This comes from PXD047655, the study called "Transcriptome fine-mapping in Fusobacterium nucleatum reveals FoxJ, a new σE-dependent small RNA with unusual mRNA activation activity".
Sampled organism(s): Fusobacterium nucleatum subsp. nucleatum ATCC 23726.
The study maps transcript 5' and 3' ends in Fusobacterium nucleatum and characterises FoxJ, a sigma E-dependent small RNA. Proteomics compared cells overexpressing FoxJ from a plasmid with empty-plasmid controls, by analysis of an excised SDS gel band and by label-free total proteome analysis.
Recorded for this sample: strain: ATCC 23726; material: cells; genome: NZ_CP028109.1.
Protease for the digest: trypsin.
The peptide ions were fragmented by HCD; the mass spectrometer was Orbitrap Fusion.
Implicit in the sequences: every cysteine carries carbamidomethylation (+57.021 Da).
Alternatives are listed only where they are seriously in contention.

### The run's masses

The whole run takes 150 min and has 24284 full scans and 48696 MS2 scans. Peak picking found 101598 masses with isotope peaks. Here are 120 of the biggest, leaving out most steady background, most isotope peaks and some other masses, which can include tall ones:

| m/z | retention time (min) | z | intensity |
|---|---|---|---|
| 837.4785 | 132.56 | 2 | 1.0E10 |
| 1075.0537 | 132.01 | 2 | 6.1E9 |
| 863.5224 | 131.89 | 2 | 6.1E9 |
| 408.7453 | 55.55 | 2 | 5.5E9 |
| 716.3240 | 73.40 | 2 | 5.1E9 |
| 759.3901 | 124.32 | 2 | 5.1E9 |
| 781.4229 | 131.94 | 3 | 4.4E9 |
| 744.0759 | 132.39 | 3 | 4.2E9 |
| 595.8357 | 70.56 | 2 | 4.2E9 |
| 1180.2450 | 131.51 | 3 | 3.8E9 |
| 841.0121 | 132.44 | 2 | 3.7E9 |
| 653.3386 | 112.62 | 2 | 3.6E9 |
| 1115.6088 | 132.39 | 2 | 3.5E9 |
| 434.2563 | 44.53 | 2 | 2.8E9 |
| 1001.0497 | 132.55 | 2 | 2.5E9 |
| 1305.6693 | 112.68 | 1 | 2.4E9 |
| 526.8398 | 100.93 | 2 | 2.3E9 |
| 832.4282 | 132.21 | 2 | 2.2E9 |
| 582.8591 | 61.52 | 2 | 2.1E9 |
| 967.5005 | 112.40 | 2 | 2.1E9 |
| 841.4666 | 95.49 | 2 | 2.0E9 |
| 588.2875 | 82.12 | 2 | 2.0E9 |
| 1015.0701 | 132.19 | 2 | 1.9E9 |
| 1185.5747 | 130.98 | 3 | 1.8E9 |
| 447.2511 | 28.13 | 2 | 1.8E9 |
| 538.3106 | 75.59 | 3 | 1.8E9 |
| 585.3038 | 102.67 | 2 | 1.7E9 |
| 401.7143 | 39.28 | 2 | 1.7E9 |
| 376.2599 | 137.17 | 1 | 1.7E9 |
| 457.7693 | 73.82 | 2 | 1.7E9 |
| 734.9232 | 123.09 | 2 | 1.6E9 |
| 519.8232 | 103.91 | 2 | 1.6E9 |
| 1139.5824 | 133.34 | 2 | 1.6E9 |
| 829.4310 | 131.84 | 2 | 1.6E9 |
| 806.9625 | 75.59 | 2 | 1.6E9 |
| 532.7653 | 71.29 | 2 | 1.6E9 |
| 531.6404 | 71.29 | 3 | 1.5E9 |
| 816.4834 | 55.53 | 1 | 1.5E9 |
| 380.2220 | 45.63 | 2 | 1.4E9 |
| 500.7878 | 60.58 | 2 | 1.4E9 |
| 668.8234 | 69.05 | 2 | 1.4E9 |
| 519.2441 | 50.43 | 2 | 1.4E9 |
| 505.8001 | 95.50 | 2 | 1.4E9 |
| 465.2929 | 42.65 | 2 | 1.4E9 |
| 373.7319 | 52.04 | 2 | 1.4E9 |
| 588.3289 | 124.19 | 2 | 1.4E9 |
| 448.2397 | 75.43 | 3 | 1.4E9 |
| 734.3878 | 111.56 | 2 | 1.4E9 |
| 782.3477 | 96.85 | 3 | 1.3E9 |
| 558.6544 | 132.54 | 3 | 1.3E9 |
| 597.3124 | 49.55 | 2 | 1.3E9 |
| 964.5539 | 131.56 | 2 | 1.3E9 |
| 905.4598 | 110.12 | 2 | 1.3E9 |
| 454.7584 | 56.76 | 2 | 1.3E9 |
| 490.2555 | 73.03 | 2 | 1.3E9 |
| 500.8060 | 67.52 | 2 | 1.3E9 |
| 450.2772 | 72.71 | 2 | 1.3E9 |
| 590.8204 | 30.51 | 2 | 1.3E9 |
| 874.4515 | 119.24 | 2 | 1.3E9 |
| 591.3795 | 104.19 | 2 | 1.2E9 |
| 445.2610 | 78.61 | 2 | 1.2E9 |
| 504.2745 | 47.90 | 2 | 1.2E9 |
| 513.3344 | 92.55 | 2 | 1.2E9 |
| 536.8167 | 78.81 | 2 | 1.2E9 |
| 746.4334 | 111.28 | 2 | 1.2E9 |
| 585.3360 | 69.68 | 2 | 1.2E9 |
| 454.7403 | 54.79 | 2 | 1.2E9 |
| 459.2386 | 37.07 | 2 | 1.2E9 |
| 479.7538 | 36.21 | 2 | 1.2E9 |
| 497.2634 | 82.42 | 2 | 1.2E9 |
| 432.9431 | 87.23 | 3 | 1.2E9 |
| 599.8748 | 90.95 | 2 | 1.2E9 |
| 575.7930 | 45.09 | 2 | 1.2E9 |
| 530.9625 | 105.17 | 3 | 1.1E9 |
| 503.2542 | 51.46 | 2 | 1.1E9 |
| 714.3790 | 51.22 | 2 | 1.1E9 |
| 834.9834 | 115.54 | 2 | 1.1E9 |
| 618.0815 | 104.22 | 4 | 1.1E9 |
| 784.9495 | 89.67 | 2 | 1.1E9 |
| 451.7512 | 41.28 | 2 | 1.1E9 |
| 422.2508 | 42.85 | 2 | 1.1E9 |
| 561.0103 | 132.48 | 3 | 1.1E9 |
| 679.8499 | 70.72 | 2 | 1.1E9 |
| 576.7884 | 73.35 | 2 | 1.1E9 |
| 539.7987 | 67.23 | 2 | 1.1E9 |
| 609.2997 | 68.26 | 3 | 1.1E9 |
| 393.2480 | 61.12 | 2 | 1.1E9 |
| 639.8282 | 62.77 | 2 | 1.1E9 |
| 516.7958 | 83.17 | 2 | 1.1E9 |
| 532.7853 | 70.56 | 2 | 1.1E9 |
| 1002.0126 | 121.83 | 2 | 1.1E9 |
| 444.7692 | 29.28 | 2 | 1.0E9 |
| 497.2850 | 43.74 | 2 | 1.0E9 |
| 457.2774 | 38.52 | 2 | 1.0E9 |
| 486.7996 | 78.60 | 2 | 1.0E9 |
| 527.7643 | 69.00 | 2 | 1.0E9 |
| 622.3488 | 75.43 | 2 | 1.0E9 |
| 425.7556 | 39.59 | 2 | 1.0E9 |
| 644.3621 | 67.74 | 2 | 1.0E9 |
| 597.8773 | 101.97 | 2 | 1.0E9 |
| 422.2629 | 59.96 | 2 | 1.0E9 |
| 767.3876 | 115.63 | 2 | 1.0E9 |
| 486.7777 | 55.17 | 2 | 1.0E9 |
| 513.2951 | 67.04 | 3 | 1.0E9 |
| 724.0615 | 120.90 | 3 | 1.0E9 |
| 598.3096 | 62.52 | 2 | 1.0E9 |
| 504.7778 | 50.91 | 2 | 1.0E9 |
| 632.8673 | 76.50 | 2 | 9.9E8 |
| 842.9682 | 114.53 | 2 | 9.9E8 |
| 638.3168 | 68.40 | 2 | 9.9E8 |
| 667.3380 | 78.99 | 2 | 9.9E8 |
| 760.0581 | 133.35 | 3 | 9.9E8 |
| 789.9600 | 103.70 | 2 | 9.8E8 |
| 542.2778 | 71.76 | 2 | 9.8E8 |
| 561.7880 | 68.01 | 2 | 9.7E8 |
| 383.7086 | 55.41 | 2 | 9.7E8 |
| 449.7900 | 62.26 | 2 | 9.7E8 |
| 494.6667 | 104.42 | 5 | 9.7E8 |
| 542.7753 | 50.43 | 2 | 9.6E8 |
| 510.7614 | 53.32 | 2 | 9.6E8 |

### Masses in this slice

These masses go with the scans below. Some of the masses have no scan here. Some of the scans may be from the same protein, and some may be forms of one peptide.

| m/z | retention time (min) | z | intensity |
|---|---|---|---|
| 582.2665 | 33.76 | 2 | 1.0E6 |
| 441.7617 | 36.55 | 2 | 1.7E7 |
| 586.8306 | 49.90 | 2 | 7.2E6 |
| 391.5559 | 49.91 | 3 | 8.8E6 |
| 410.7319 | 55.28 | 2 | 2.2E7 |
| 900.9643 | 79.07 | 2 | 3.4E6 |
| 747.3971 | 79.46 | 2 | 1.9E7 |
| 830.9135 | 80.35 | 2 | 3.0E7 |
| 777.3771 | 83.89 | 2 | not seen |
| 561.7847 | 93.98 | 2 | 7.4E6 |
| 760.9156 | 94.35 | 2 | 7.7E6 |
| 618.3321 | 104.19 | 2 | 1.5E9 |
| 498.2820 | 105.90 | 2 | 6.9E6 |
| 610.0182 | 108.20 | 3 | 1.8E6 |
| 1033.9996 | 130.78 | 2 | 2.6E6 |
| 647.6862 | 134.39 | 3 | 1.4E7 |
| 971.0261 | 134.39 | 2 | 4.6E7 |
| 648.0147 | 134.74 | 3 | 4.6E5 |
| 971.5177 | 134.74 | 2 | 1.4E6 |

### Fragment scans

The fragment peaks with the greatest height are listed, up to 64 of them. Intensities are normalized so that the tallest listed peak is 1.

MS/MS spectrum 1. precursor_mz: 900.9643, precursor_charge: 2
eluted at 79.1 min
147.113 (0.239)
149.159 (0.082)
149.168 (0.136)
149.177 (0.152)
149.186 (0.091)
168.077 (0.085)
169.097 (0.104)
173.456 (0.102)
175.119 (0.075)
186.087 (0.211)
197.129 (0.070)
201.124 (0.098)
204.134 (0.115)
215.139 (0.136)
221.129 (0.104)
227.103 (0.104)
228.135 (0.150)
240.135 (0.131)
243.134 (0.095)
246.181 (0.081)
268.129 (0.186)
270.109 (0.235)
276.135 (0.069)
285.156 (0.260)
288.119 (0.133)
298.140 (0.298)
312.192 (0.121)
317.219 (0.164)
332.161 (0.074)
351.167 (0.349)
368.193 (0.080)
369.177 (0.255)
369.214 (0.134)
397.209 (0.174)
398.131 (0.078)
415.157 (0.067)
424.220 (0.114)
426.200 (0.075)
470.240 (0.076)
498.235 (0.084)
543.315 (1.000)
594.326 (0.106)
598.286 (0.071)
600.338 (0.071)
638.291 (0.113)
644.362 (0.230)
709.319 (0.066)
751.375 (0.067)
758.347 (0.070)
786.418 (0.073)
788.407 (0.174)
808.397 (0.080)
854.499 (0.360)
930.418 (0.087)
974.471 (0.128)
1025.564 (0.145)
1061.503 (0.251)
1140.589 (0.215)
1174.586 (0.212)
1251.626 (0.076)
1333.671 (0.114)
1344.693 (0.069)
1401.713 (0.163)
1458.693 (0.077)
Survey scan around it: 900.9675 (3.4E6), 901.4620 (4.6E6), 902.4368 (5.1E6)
Top candidate: QGVTFQN[+0.9840]GNPLTPEAVK [0.98]
Source protein: ABC transporter, substrate-binding protein, family 5 (HMPREF0397_0924, D5RCI9)
Ion assignments:
147.113 → y1
246.181 → y2
317.219 → y3
543.315 → y5
644.362 → y6
854.499 → y8
1025.564 → y10
1140.589 → y11
186.087 → b2
285.156 → b3
1251.626 → y12-NH3
168.077 → b2-H2O
268.129 → b3-NH3
368.193 → b4-H2O
369.177 → b4-NH3
758.347 → b7-H2O
298.140 → internal-PEA
312.192 → internal-PLT
397.209 → internal-PEAV
415.157 → internal-QN[+0.9840]GN

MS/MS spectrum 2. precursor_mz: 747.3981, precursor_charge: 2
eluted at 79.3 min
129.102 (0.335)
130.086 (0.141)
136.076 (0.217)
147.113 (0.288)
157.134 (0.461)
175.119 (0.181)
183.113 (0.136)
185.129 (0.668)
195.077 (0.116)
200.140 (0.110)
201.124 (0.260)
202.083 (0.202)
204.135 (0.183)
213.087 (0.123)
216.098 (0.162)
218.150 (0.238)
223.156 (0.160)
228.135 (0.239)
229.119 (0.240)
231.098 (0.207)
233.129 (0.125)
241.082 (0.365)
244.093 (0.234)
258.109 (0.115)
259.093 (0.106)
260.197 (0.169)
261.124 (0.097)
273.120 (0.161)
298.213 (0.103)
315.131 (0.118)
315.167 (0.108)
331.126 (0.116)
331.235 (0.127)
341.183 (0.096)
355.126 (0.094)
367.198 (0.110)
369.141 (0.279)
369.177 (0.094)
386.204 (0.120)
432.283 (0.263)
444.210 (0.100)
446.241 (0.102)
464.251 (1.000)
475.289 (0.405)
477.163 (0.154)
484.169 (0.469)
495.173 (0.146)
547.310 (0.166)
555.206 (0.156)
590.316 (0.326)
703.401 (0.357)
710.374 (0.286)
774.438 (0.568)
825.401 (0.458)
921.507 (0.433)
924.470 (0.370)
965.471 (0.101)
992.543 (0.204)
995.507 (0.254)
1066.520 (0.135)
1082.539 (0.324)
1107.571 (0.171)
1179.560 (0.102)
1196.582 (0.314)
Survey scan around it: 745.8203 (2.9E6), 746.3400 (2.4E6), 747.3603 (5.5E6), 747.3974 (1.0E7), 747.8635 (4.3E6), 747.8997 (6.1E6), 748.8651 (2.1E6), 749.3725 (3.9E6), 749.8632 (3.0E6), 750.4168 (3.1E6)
Top candidate: LAINSAVDYDTIAK [0.99]
Source protein: ABC transporter, substrate-binding protein, family 5 (HMPREF0397_0924, D5RCI9)
Ion assignments:
147.113 → y1
218.150 → y2
331.235 → y3
432.283 → y4
547.310 → y5
710.374 → y6
825.401 → y7
924.470 → y8
995.507 → y9
1082.539 → y10
1196.582 → y11
185.129 → b2
298.213 → b3
129.102 → y1-H2O
130.086 → y1-NH3
200.140 → y2-H2O
201.124 → y2-NH3
1179.560 → y11-NH3
157.134 → a2
273.120 → internal-NSA
315.167 → internal-INS
386.204 → internal-AINS
495.173 → internal-DYDT
136.076 → imm. Y
Probably co-isolated: EEQDAFALDSQLK/2 at m/z 747.36, with b2 259.093, y2 260.197, y4 475.289, y5 590.316, y6 703.401, y7 774.438, y8 921.507, y9 992.543, y10 1107.571

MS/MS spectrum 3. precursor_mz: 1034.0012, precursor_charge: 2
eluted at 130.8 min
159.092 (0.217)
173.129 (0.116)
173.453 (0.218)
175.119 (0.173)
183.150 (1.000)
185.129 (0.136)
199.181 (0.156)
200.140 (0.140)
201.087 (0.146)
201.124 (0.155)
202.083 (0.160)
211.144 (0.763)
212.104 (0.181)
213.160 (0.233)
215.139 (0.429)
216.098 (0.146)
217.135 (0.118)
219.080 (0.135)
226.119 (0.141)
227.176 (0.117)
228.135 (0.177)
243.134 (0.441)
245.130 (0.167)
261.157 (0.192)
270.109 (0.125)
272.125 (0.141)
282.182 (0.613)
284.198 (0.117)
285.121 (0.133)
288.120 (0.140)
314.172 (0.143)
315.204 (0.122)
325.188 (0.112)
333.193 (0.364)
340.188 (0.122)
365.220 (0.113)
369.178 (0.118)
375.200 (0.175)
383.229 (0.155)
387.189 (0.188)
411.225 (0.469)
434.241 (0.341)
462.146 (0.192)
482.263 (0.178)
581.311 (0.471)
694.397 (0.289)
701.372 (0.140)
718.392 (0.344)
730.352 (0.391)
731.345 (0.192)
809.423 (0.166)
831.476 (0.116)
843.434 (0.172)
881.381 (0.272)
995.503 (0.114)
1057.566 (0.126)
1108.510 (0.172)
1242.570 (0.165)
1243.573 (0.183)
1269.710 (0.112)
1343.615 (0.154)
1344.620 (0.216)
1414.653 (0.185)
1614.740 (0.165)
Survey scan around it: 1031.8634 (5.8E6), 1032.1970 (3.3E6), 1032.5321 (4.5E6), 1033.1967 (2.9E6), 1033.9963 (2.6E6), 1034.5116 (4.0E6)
Top candidate: LEPLAEATSCWDIFTWK [0.99]
Source protein: DHHA1 domain protein (HMPREF0397_1870, D5RF85)
Ion assignments:
333.193 → y2
434.241 → y3
581.311 → y4
694.397 → y5
809.423 → y6
995.503 → y7
1242.570 → y9
1343.615 → y10
1414.653 → y11
1614.740 → y13
243.134 → b2
340.188 → b3
215.139 → a2
272.125 → internal-AEA
282.182 → internal-PLA
314.172 → internal-LAE
411.225 → internal-EPLA
462.146 → internal-CWD
482.263 → internal-PLAEA
159.092 → imm. W
1243.573 → y9 isotope
1344.620 → y10 isotope

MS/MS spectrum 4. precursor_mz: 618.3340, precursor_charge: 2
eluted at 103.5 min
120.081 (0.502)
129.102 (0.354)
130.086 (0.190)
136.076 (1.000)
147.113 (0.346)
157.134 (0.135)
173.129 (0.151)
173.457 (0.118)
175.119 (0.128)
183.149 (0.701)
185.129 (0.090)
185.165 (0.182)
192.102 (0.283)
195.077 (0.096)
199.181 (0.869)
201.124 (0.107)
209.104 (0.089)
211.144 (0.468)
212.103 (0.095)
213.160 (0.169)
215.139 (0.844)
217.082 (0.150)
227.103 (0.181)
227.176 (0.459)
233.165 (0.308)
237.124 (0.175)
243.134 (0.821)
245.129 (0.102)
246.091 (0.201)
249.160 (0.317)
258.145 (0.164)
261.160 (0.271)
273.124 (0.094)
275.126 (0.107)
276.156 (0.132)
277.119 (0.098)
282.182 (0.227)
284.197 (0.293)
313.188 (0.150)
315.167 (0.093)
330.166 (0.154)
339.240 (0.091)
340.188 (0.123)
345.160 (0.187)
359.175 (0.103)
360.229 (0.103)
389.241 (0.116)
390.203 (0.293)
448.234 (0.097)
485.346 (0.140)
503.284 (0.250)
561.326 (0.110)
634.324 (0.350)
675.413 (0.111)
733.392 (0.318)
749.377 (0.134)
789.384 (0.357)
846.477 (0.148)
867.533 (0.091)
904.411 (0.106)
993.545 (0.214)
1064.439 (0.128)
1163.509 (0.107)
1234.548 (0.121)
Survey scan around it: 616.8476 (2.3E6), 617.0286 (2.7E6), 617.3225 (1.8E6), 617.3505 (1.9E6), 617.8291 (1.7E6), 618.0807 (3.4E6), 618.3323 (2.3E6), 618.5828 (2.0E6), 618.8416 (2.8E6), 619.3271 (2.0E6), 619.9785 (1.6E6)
Top candidate: IEFLVMNIEK [0.90]
Source protein: ABC transporter, substrate-binding protein, family 5 (HMPREF0397_0924, D5RCI9)
Ion assignments:
147.113 → y1
276.156 → y2
389.241 → y3
634.324 → y5
846.477 → y7
993.545 → y8
243.134 → b2
390.203 → b3
503.284 → b4
733.392 → b6
129.102 → y1-H2O
130.086 → y1-NH3
258.145 → y2-H2O
215.139 → a2
345.160 → internal-VMN
359.175 → internal-MNI
360.229 → internal-FLV
120.081 → imm. F

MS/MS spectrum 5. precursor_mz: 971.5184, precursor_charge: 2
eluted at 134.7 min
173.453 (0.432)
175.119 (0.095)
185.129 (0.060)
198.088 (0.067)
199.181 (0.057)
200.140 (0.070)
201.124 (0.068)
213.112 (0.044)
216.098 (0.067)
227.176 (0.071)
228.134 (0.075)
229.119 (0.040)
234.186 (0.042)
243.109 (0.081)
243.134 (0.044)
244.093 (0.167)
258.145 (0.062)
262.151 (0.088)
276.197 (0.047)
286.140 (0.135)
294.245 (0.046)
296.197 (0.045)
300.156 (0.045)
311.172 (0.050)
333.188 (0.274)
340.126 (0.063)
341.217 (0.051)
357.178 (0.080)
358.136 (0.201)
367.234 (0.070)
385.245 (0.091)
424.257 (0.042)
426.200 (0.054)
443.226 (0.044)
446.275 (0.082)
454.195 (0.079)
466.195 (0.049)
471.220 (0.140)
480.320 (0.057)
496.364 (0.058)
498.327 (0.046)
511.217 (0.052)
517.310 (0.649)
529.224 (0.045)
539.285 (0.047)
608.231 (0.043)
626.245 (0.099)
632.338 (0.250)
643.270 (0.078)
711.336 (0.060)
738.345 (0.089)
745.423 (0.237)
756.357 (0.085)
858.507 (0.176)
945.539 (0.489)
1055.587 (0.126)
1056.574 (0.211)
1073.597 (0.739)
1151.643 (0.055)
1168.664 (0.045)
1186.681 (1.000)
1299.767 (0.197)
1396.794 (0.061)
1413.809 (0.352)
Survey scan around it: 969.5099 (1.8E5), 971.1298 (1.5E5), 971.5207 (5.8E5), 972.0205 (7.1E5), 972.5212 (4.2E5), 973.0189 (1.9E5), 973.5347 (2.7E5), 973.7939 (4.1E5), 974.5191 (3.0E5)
Top candidate: DGLN[+0.9840]QNIIQSILDAIASR [0.95] or DGLNQ[+0.9840]NIIQSILDAIASR [0.05]
The doubt is over which residue is modified.
Source protein: RNA-binding protein, YhbY family (HMPREF0397_1142, D5RD57)
Ion assignments (best match):
175.119 → y1
262.151 → y2
333.188 → y3
446.275 → y4
517.310 → y5
632.338 → y6
745.423 → y7
858.507 → y8
945.539 → y9
1073.597 → y10
1186.681 → y11
1299.767 → y12
1413.809 → y13
286.140 → b3
529.224 → b5
643.270 → b6
756.357 → b7
1055.587 → y10-H2O
1056.574 → y10-NH3
1168.664 → y11-H2O
1396.794 → y13-NH3
511.217 → b5-H2O
626.245 → b6-NH3
738.345 → b7-H2O
258.145 → a3
185.129 → internal-AI
198.088 → internal-QS-H2O
199.181 → internal-II-CO
200.140 → internal-NI-CO
201.124 → internal-SI
216.098 → internal-QS
227.176 → internal-II
228.134 → internal-NI
229.119 → internal-LN[+0.9840]
243.109 → internal-QN
244.093 → internal-N[+0.9840]Q
300.156 → internal-LDA
341.217 → internal-NII
357.178 → internal-LN[+0.9840]Q
358.136 → internal-N[+0.9840]QN
471.220 → internal-LN[+0.9840]QN

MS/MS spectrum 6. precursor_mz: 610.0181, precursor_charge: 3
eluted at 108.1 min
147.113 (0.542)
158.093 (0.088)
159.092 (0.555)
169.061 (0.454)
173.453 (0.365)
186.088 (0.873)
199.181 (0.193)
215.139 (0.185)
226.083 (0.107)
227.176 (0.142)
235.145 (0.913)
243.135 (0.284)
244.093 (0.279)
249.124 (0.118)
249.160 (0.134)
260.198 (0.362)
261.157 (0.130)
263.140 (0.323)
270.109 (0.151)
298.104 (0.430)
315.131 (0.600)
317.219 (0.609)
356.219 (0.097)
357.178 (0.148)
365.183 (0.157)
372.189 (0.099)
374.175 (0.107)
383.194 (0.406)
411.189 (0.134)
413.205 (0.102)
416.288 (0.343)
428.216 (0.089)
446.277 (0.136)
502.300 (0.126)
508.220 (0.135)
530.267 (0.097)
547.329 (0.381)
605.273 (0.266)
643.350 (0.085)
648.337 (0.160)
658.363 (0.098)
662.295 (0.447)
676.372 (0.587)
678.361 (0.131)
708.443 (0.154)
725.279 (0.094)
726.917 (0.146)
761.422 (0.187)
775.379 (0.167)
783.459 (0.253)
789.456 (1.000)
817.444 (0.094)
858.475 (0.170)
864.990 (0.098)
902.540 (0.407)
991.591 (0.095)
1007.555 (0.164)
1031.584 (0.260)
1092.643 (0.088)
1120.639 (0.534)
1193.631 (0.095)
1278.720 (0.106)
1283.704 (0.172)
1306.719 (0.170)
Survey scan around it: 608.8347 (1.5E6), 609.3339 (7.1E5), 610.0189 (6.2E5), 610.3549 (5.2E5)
Top candidate: VYILDRPIPSVEWLK [0.99]
Source protein: DHHA1 domain protein (HMPREF0397_1870, D5RF85)
Ion assignments:
147.113 → y1
260.198 → y2
446.277 → y3
761.422 → y6
858.475 → y7
726.917 → y12 2+
783.459 → y13 2+
864.990 → y14 2+
263.140 → b2
235.145 → a2
413.205 → internal-PSVE
159.092 → imm. W
Probably co-isolated: ANELLEMVGLK/2 at m/z 608.83, with b2 186.088, b3 315.131, y3 317.219, y4 416.288, b4 428.216, y5 547.329, y6 676.372, y7 789.456, y8 902.540, y9 1031.584

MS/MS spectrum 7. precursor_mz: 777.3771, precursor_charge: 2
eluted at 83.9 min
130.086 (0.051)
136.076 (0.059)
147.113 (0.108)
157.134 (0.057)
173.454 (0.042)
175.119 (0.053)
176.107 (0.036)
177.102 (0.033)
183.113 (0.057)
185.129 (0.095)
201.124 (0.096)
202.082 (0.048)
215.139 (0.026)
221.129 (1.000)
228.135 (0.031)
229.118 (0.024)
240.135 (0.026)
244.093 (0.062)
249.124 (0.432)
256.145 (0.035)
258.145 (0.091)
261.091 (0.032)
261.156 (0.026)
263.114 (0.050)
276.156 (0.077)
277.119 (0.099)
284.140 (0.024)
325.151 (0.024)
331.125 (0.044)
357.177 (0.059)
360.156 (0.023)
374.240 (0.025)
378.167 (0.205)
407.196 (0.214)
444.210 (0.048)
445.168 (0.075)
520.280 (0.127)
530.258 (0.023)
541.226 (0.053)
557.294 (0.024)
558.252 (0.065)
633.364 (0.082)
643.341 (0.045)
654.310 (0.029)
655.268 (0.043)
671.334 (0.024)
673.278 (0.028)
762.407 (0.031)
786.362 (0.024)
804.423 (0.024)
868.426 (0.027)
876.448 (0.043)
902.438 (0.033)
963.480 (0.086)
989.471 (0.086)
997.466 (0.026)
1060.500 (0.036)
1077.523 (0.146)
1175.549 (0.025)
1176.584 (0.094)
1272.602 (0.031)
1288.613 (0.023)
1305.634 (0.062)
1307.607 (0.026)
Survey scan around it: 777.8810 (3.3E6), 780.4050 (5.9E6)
Top candidate: TFEVNSNELIMEK [0.99]
Source protein: GTP cyclohydrolase 1 (folE, Q8RH43)
Ion assignments:
147.113 → y1
276.156 → y2
407.196 → y3
520.280 → y4
633.364 → y5
762.407 → y6
876.448 → y7
963.480 → y8
1077.523 → y9
1176.584 → y10
1305.634 → y11
249.124 → b2
378.167 → b3
130.086 → y1-NH3
258.145 → y2-H2O
1060.500 → y9-NH3
530.258 → y9-H2O 2+
1288.613 → y11-NH3
360.156 → b3-H2O
221.129 → a2
201.124 → internal-EV-CO
202.082 → internal-NS
229.118 → internal-EV
244.093 → internal-NE
261.091 → internal-ME
277.119 → internal-FE
331.125 → internal-SNE
357.177 → internal-NEL
444.210 → internal-SNEL
445.168 → internal-NSNE

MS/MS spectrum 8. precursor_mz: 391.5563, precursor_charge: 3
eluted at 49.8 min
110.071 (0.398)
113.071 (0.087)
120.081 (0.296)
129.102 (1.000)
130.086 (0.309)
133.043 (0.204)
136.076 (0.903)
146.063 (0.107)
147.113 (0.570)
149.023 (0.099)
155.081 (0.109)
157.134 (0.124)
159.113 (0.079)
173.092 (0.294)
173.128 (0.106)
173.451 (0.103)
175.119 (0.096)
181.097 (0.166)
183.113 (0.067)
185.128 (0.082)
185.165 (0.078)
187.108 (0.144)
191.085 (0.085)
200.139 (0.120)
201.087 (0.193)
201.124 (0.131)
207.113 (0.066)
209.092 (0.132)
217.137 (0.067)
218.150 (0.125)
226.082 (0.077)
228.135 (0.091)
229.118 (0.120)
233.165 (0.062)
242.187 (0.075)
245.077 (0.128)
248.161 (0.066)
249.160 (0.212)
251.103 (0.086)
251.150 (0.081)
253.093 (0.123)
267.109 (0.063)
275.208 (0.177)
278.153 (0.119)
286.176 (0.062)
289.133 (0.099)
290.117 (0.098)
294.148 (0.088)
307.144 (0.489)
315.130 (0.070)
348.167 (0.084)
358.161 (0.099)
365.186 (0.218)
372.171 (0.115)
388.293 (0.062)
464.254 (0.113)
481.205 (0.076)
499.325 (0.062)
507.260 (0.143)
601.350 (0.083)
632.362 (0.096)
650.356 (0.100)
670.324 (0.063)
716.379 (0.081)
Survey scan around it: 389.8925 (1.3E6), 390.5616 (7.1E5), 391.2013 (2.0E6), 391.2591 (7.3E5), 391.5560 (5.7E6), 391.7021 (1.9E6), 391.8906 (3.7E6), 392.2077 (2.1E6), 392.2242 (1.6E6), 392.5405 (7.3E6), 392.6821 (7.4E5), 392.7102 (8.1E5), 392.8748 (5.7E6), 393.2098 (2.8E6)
Top candidate: IAENLDEIKK [0.99]
Source protein: ABC transporter, substrate-binding protein, family 5 (HMPREF0397_0924, D5RCI9)
Ion assignments:
147.113 → y1
275.208 → y2
388.293 → y3
632.362 → y5
185.128 → b2
129.102 → y1-H2O
130.086 → y1-NH3
499.325 → y4-H2O
157.134 → a2
286.176 → a3

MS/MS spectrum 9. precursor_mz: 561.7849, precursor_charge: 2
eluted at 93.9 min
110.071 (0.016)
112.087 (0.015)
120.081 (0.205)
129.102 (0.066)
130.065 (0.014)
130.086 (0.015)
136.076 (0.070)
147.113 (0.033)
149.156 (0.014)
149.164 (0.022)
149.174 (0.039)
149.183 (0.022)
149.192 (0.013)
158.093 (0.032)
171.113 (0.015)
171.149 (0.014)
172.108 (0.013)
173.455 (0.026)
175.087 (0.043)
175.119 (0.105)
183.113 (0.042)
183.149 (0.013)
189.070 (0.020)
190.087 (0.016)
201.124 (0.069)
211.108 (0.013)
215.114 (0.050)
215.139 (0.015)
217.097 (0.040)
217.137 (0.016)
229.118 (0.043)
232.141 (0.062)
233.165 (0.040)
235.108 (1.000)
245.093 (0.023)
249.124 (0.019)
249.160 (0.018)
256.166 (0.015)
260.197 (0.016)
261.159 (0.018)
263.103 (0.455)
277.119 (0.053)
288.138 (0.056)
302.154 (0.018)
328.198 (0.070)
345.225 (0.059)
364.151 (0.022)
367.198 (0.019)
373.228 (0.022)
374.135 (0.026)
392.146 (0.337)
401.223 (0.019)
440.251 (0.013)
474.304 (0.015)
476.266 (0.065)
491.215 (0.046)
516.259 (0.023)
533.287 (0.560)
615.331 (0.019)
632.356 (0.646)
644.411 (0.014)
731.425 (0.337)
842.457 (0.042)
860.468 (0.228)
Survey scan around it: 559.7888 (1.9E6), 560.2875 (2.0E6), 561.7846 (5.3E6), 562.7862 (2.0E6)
Top candidate: DFEVVGMIGR [0.99]
Source protein: RNA-binding protein, YhbY family (HMPREF0397_1142, D5RD57)
Ion assignments:
175.119 → y1
232.141 → y2
345.225 → y3
476.266 → y4
533.287 → y5
632.356 → y6
731.425 → y7
860.468 → y8
263.103 → b2
392.146 → b3
491.215 → b4
158.093 → y1-NH3
215.114 → y2-NH3
328.198 → y3-NH3
516.259 → y5-NH3
615.331 → y6-NH3
842.457 → y8-H2O
245.093 → b2-H2O
374.135 → b3-H2O
235.108 → a2
364.151 → a3
171.113 → internal-IG
189.070 → internal-GM
201.124 → internal-EV-CO
211.108 → internal-EV-H2O
229.118 → internal-EV
249.124 → internal-FE-CO
256.166 → internal-VVG
277.119 → internal-FE
288.138 → internal-VGM
302.154 → internal-GMI
401.223 → internal-VGMI
112.087 → imm. R-NH3
120.081 → imm. F

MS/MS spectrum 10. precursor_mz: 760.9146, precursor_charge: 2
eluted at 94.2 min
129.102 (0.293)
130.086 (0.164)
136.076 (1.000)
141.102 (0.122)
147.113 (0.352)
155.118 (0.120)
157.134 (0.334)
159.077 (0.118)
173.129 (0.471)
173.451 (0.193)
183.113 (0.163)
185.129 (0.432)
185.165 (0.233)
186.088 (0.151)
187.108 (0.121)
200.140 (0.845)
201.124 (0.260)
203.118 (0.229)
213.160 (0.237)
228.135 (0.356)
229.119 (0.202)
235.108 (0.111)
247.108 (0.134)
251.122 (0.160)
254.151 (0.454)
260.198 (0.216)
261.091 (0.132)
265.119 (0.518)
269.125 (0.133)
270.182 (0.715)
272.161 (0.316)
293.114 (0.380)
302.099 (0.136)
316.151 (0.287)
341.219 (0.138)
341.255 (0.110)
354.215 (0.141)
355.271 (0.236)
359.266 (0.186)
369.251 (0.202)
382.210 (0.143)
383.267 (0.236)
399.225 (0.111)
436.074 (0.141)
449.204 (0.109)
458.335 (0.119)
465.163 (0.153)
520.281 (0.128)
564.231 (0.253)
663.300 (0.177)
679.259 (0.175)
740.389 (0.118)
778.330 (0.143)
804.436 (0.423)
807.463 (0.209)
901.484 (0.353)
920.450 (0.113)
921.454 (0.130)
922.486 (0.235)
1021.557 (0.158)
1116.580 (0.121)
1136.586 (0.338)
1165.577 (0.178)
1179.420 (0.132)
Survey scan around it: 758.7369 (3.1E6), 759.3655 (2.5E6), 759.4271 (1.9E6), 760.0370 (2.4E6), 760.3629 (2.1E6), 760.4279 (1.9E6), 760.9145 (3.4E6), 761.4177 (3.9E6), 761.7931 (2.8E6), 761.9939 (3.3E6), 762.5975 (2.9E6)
Top candidate: LASIDVDGEYVVIK [0.99]
Source protein: ABC transporter, substrate-binding protein, family 5 (HMPREF0397_0924, D5RCI9)
Ion assignments:
147.113 → y1
260.198 → y2
359.266 → y3
458.335 → y4
807.463 → y7
922.486 → y8
1021.557 → y9
1136.586 → y10
185.129 → b2
272.161 → b3
129.102 → y1-H2O
130.086 → y1-NH3
341.255 → y3-H2O
254.151 → b3-H2O
157.134 → a2
302.099 → internal-DGE
316.151 → internal-SID
449.204 → internal-GEYV
465.163 → internal-DGEY
136.076 → imm. Y

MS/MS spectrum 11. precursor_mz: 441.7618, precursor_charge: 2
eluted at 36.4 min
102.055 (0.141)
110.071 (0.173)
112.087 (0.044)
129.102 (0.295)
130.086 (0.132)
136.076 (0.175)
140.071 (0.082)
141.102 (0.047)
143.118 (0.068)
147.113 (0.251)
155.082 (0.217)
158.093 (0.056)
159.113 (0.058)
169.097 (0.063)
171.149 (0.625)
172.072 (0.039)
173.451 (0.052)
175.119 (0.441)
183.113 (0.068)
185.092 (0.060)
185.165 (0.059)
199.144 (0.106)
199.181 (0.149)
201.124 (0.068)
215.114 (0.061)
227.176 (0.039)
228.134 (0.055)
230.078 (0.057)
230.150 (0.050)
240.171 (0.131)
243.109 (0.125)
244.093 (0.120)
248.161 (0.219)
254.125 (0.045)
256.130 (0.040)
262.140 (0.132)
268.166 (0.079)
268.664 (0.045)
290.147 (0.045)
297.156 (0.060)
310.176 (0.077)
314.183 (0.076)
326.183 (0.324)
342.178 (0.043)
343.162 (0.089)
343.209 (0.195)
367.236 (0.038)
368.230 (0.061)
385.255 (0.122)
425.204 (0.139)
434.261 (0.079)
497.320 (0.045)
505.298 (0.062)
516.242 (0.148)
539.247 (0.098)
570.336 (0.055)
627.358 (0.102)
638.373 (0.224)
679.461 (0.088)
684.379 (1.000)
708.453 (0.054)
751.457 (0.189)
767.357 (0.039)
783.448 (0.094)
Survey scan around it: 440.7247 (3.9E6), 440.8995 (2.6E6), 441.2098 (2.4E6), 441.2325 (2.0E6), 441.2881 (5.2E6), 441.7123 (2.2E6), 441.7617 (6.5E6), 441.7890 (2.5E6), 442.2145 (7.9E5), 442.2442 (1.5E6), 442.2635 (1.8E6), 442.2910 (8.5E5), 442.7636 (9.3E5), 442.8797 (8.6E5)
Top candidate: VVGGGAVPAR [0.99]
Source protein: ABC transporter, substrate-binding protein, family 5 (HMPREF0397_0924, D5RCI9)
Ion assignments:
175.119 → y1
343.209 → y3
570.336 → y6
627.358 → y7
314.183 → y7 2+
684.379 → y8
783.448 → y9
199.144 → b2
158.093 → y1-NH3
326.183 → y3-NH3
171.149 → a2
172.072 → internal-GGG
228.134 → internal-GAV
243.109 → internal-GGGA
268.166 → internal-AVP
112.087 → imm. R-NH3

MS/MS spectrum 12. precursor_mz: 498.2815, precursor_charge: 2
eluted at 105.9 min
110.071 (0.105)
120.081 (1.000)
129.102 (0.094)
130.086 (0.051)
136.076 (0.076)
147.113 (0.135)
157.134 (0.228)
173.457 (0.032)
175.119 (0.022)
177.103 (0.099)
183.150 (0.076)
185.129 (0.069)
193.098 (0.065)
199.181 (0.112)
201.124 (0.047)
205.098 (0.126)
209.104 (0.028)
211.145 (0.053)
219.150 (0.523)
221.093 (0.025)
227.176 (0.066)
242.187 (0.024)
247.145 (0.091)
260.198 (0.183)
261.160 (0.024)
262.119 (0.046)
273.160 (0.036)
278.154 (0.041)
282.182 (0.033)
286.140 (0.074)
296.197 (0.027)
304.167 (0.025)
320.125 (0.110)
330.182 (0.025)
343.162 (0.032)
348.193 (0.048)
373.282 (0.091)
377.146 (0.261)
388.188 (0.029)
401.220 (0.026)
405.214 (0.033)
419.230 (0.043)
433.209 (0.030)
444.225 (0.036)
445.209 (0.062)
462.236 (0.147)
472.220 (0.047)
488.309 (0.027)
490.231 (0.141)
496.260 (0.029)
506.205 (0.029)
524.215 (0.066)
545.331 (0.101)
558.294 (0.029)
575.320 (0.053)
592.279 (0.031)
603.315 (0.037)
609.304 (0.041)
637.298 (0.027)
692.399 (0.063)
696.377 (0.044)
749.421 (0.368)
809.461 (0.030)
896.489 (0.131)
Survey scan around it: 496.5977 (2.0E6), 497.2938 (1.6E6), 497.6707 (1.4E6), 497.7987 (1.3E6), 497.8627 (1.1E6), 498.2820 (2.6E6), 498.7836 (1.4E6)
Top candidate: VFGFGDILK [0.99]
Source protein: a variant or close relative of GTP cyclohydrolase 1 (folE, Q8RH43)
Ion assignments:
147.113 → y1
260.198 → y2
373.282 → y3
488.309 → y4
545.331 → y5
692.399 → y6
749.421 → y7
896.489 → y8
247.145 → b2
304.167 → b3
129.102 → y1-H2O
130.086 → y1-NH3
242.187 → y2-H2O
219.150 → a2
177.103 → internal-FG-CO
199.181 → internal-IL-CO
205.098 → internal-FG
227.176 → internal-IL
262.119 → internal-GFG
286.140 → internal-GDI
320.125 → internal-FGD
377.146 → internal-GFGD
433.209 → internal-FGDI
120.081 → imm. F

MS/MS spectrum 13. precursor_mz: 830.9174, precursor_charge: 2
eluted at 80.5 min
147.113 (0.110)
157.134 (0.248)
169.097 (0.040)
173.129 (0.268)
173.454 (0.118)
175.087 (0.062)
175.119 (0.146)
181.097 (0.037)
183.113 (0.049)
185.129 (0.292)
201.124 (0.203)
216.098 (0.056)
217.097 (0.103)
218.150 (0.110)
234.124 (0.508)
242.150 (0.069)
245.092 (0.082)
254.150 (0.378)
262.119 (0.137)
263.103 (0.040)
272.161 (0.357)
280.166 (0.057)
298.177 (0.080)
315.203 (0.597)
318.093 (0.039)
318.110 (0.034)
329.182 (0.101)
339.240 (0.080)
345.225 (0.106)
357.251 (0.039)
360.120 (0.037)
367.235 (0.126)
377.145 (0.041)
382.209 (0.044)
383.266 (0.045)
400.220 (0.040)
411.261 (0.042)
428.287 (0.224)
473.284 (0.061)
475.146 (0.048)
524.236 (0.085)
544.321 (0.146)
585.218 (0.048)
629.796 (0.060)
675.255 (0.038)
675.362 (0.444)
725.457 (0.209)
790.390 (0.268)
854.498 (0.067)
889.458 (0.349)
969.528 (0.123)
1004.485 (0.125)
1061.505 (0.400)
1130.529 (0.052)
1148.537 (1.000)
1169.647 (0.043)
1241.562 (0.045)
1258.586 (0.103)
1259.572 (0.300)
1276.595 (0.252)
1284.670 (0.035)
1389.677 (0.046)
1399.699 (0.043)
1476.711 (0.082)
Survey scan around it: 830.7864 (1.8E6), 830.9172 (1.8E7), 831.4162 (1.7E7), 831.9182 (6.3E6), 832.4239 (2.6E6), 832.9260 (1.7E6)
Top candidate: ALSLQSGDVDMAQGIR [0.99]
Source protein: ABC transporter, substrate-binding protein, family 5 (HMPREF0397_0924, D5RCI9)
Ion assignments:
175.119 → y1
345.225 → y3
473.284 → y4
544.321 → y5
675.362 → y6
790.390 → y7
889.458 → y8
1004.485 → y9
1061.505 → y10
1148.537 → y11
1276.595 → y12
1389.677 → y13
1476.711 → y14
185.129 → b2
272.161 → b3
1130.529 → y11-H2O
1258.586 → y12-H2O
1259.572 → y12-NH3
629.796 → y12-H2O 2+
254.150 → b3-H2O
367.235 → b4-H2O
157.134 → a2
173.129 → internal-LS-CO
183.113 → internal-LS-H2O
201.124 → internal-LS
216.098 → internal-QS
242.150 → internal-LQ
318.110 → internal-DMA
329.182 → internal-SLQ
Probably co-isolated: NFDDSLDEPTVLPAK/2 at m/z 830.91, with y1 147.113, y2 218.150, b2 262.119, y3 315.203, b3 377.145, y4 428.287, y7 725.457, y8 854.498, y9 969.528, y11 1169.647, y12 1284.670, y13 1399.699

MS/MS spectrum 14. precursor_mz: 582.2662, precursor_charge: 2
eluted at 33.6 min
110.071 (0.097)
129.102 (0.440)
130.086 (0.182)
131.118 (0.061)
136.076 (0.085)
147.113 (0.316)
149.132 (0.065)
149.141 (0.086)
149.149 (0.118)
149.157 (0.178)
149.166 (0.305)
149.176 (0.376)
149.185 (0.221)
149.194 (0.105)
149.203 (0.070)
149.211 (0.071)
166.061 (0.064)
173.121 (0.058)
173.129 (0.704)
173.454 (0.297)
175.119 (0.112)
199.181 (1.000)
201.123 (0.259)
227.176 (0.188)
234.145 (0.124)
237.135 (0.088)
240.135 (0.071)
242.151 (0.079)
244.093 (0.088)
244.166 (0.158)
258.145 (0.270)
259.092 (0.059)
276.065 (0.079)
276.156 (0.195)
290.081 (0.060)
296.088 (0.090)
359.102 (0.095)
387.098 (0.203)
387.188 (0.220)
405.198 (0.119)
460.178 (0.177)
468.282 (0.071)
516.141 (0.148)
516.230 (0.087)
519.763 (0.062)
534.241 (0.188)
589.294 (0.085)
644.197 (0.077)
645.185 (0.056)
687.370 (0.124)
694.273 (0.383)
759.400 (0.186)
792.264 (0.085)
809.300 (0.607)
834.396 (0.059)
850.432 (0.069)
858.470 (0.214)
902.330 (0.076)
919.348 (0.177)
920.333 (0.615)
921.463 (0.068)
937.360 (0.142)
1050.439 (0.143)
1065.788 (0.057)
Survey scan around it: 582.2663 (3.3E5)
Top candidate: ILQN[+0.9840]CEEEK [0.99]
Source protein: RNA-binding protein, YhbY family (HMPREF0397_1142, D5RD57)
Ion assignments:
147.113 → y1
276.156 → y2
405.198 → y3
534.241 → y4
694.273 → y5
809.300 → y6
937.360 → y7
1050.439 → y8
227.176 → b2
129.102 → y1-H2O
130.086 → y1-NH3
258.145 → y2-H2O
387.188 → y3-H2O
516.230 → y4-H2O
919.348 → y7-H2O
920.333 → y7-NH3
460.178 → y7-H2O 2+
199.181 → a2
242.151 → internal-LQ
244.093 → internal-QN[+0.9840]
259.092 → internal-EE
276.065 → internal-N[+0.9840]C
290.081 → internal-CE

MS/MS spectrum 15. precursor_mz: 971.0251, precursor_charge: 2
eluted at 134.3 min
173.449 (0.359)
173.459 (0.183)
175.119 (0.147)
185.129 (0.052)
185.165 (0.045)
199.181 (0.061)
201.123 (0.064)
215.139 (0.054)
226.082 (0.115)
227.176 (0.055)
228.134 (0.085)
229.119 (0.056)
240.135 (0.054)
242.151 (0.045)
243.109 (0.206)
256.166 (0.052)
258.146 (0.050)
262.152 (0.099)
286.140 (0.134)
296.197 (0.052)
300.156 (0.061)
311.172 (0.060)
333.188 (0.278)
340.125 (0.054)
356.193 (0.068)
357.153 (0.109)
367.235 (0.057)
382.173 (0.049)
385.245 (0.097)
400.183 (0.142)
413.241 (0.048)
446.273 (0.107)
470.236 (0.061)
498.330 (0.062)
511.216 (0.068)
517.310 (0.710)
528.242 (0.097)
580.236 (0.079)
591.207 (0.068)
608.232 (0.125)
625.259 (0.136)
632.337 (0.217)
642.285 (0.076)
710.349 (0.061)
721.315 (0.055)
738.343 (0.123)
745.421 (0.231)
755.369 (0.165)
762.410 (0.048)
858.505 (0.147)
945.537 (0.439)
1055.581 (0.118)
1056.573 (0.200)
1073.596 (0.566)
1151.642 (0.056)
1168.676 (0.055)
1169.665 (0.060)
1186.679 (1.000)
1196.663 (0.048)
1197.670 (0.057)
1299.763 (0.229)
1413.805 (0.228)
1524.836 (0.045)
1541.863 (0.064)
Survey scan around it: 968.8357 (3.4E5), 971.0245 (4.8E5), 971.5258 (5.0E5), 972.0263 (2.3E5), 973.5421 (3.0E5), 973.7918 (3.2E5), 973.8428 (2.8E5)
Against scan 5, this peptide measures about 0.99 Da lighter. Recurring here: that scan's y6, y7, y8, y9, y10, y11, y12 and y13. Shifted by that mass: scan 5's b5 to 528.242, b6 to 642.285, b7 to 755.369.
Top candidate: DGLNQNIIQSILDAIASR [0.99]
Source protein: RNA-binding protein, YhbY family (HMPREF0397_1142, D5RD57)
Ion assignments:
175.119 → y1
262.152 → y2
333.188 → y3
446.273 → y4
517.310 → y5
632.337 → y6
745.421 → y7
858.505 → y8
945.537 → y9
1073.596 → y10
1186.679 → y11
1299.763 → y12
1413.805 → y13
1541.863 → y14
286.140 → b3
400.183 → b4
528.242 → b5
642.285 → b6
755.369 → b7
1055.581 → y10-H2O
1056.573 → y10-NH3
1168.676 → y11-H2O
1524.836 → y14-NH3
382.173 → b4-H2O
511.216 → b5-NH3
625.259 → b6-NH3
738.343 → b7-NH3
258.146 → a3
185.129 → internal-AI
199.181 → internal-II-CO
201.123 → internal-SI
227.176 → internal-II
228.134 → internal-LN
229.119 → internal-LD
242.151 → internal-IQ
243.109 → internal-NQ
256.166 → internal-AIA
300.156 → internal-LDA
356.193 → internal-LNQ
357.153 → internal-NQN
413.241 → internal-ILDA
470.236 → internal-LNQN

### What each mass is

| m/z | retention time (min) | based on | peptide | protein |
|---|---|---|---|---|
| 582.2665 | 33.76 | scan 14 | ILQN[+0.9840]CEEEK | RNA-binding protein, YhbY family (D5RD57) |
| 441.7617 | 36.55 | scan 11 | VVGGGAVPAR | ABC transporter, substrate-binding protein, family 5 (D5RCI9) |
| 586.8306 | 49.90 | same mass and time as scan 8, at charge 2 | IAENLDEIKK | ABC transporter, substrate-binding protein, family 5 (D5RCI9) |
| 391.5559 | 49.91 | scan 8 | IAENLDEIKK | ABC transporter, substrate-binding protein, family 5 (D5RCI9) |
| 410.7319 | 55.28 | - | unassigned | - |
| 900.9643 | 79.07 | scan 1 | QGVTFQN[+0.9840]GNPLTPEAVK | ABC transporter, substrate-binding protein, family 5 (D5RCI9) |
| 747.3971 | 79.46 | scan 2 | LAINSAVDYDTIAK | ABC transporter, substrate-binding protein, family 5 (D5RCI9) |
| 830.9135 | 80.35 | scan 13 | ALSLQSGDVDMAQGIR | ABC transporter, substrate-binding protein, family 5 (D5RCI9) |
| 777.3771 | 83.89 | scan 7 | TFEVNSNELIMEK | folE |
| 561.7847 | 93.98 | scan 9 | DFEVVGMIGR | RNA-binding protein, YhbY family (D5RD57) |
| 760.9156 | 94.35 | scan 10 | LASIDVDGEYVVIK | ABC transporter, substrate-binding protein, family 5 (D5RCI9) |
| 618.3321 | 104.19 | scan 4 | IEFLVMNIEK | ABC transporter, substrate-binding protein, family 5 (D5RCI9) |
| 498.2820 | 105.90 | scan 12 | VFGFGDILK | a variant or close relative of folE |
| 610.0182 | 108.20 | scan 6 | VYILDRPIPSVEWLK | DHHA1 domain protein (D5RF85) |
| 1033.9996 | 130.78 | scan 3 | LEPLAEATSCWDIFTWK | DHHA1 domain protein (D5RF85) |
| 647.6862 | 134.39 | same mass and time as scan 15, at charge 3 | DGLNQNIIQSILDAIASR | RNA-binding protein, YhbY family (D5RD57) |
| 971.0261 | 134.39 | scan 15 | DGLNQNIIQSILDAIASR | RNA-binding protein, YhbY family (D5RD57) |
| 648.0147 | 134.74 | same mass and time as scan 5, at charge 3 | DGLN[+0.9840]QNIIQSILDAIASR (site uncertain) | RNA-binding protein, YhbY family (D5RD57) |
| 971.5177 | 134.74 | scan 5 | DGLN[+0.9840]QNIIQSILDAIASR (site uncertain) | RNA-binding protein, YhbY family (D5RD57) |

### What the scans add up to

- Scans 1, 2, 4, 8, 10, 11 and 13: 7 peptides of ABC transporter, substrate-binding protein, family 5 (HMPREF0397_0924, D5RCI9). These scans cover residues 122-138, 157-170, 250-265, 288-297, 307-330 and 416-425 of its 538 residues.
- Scans 3 and 6: 2 peptides of DHHA1 domain protein (HMPREF0397_1870, D5RF85). These scans cover residues 80-94 and 161-177 of its 358 residues.
- Scans 5, 9, 14 and 15: 3 peptides of RNA-binding protein, YhbY family (HMPREF0397_1142, D5RD57). These scans cover residues 25-42, 49-57 and 69-78 of its 99 residues.
- Scans 7 and 12: 2 peptides of GTP cyclohydrolase 1 (folE, Q8RH43) or of its close relatives.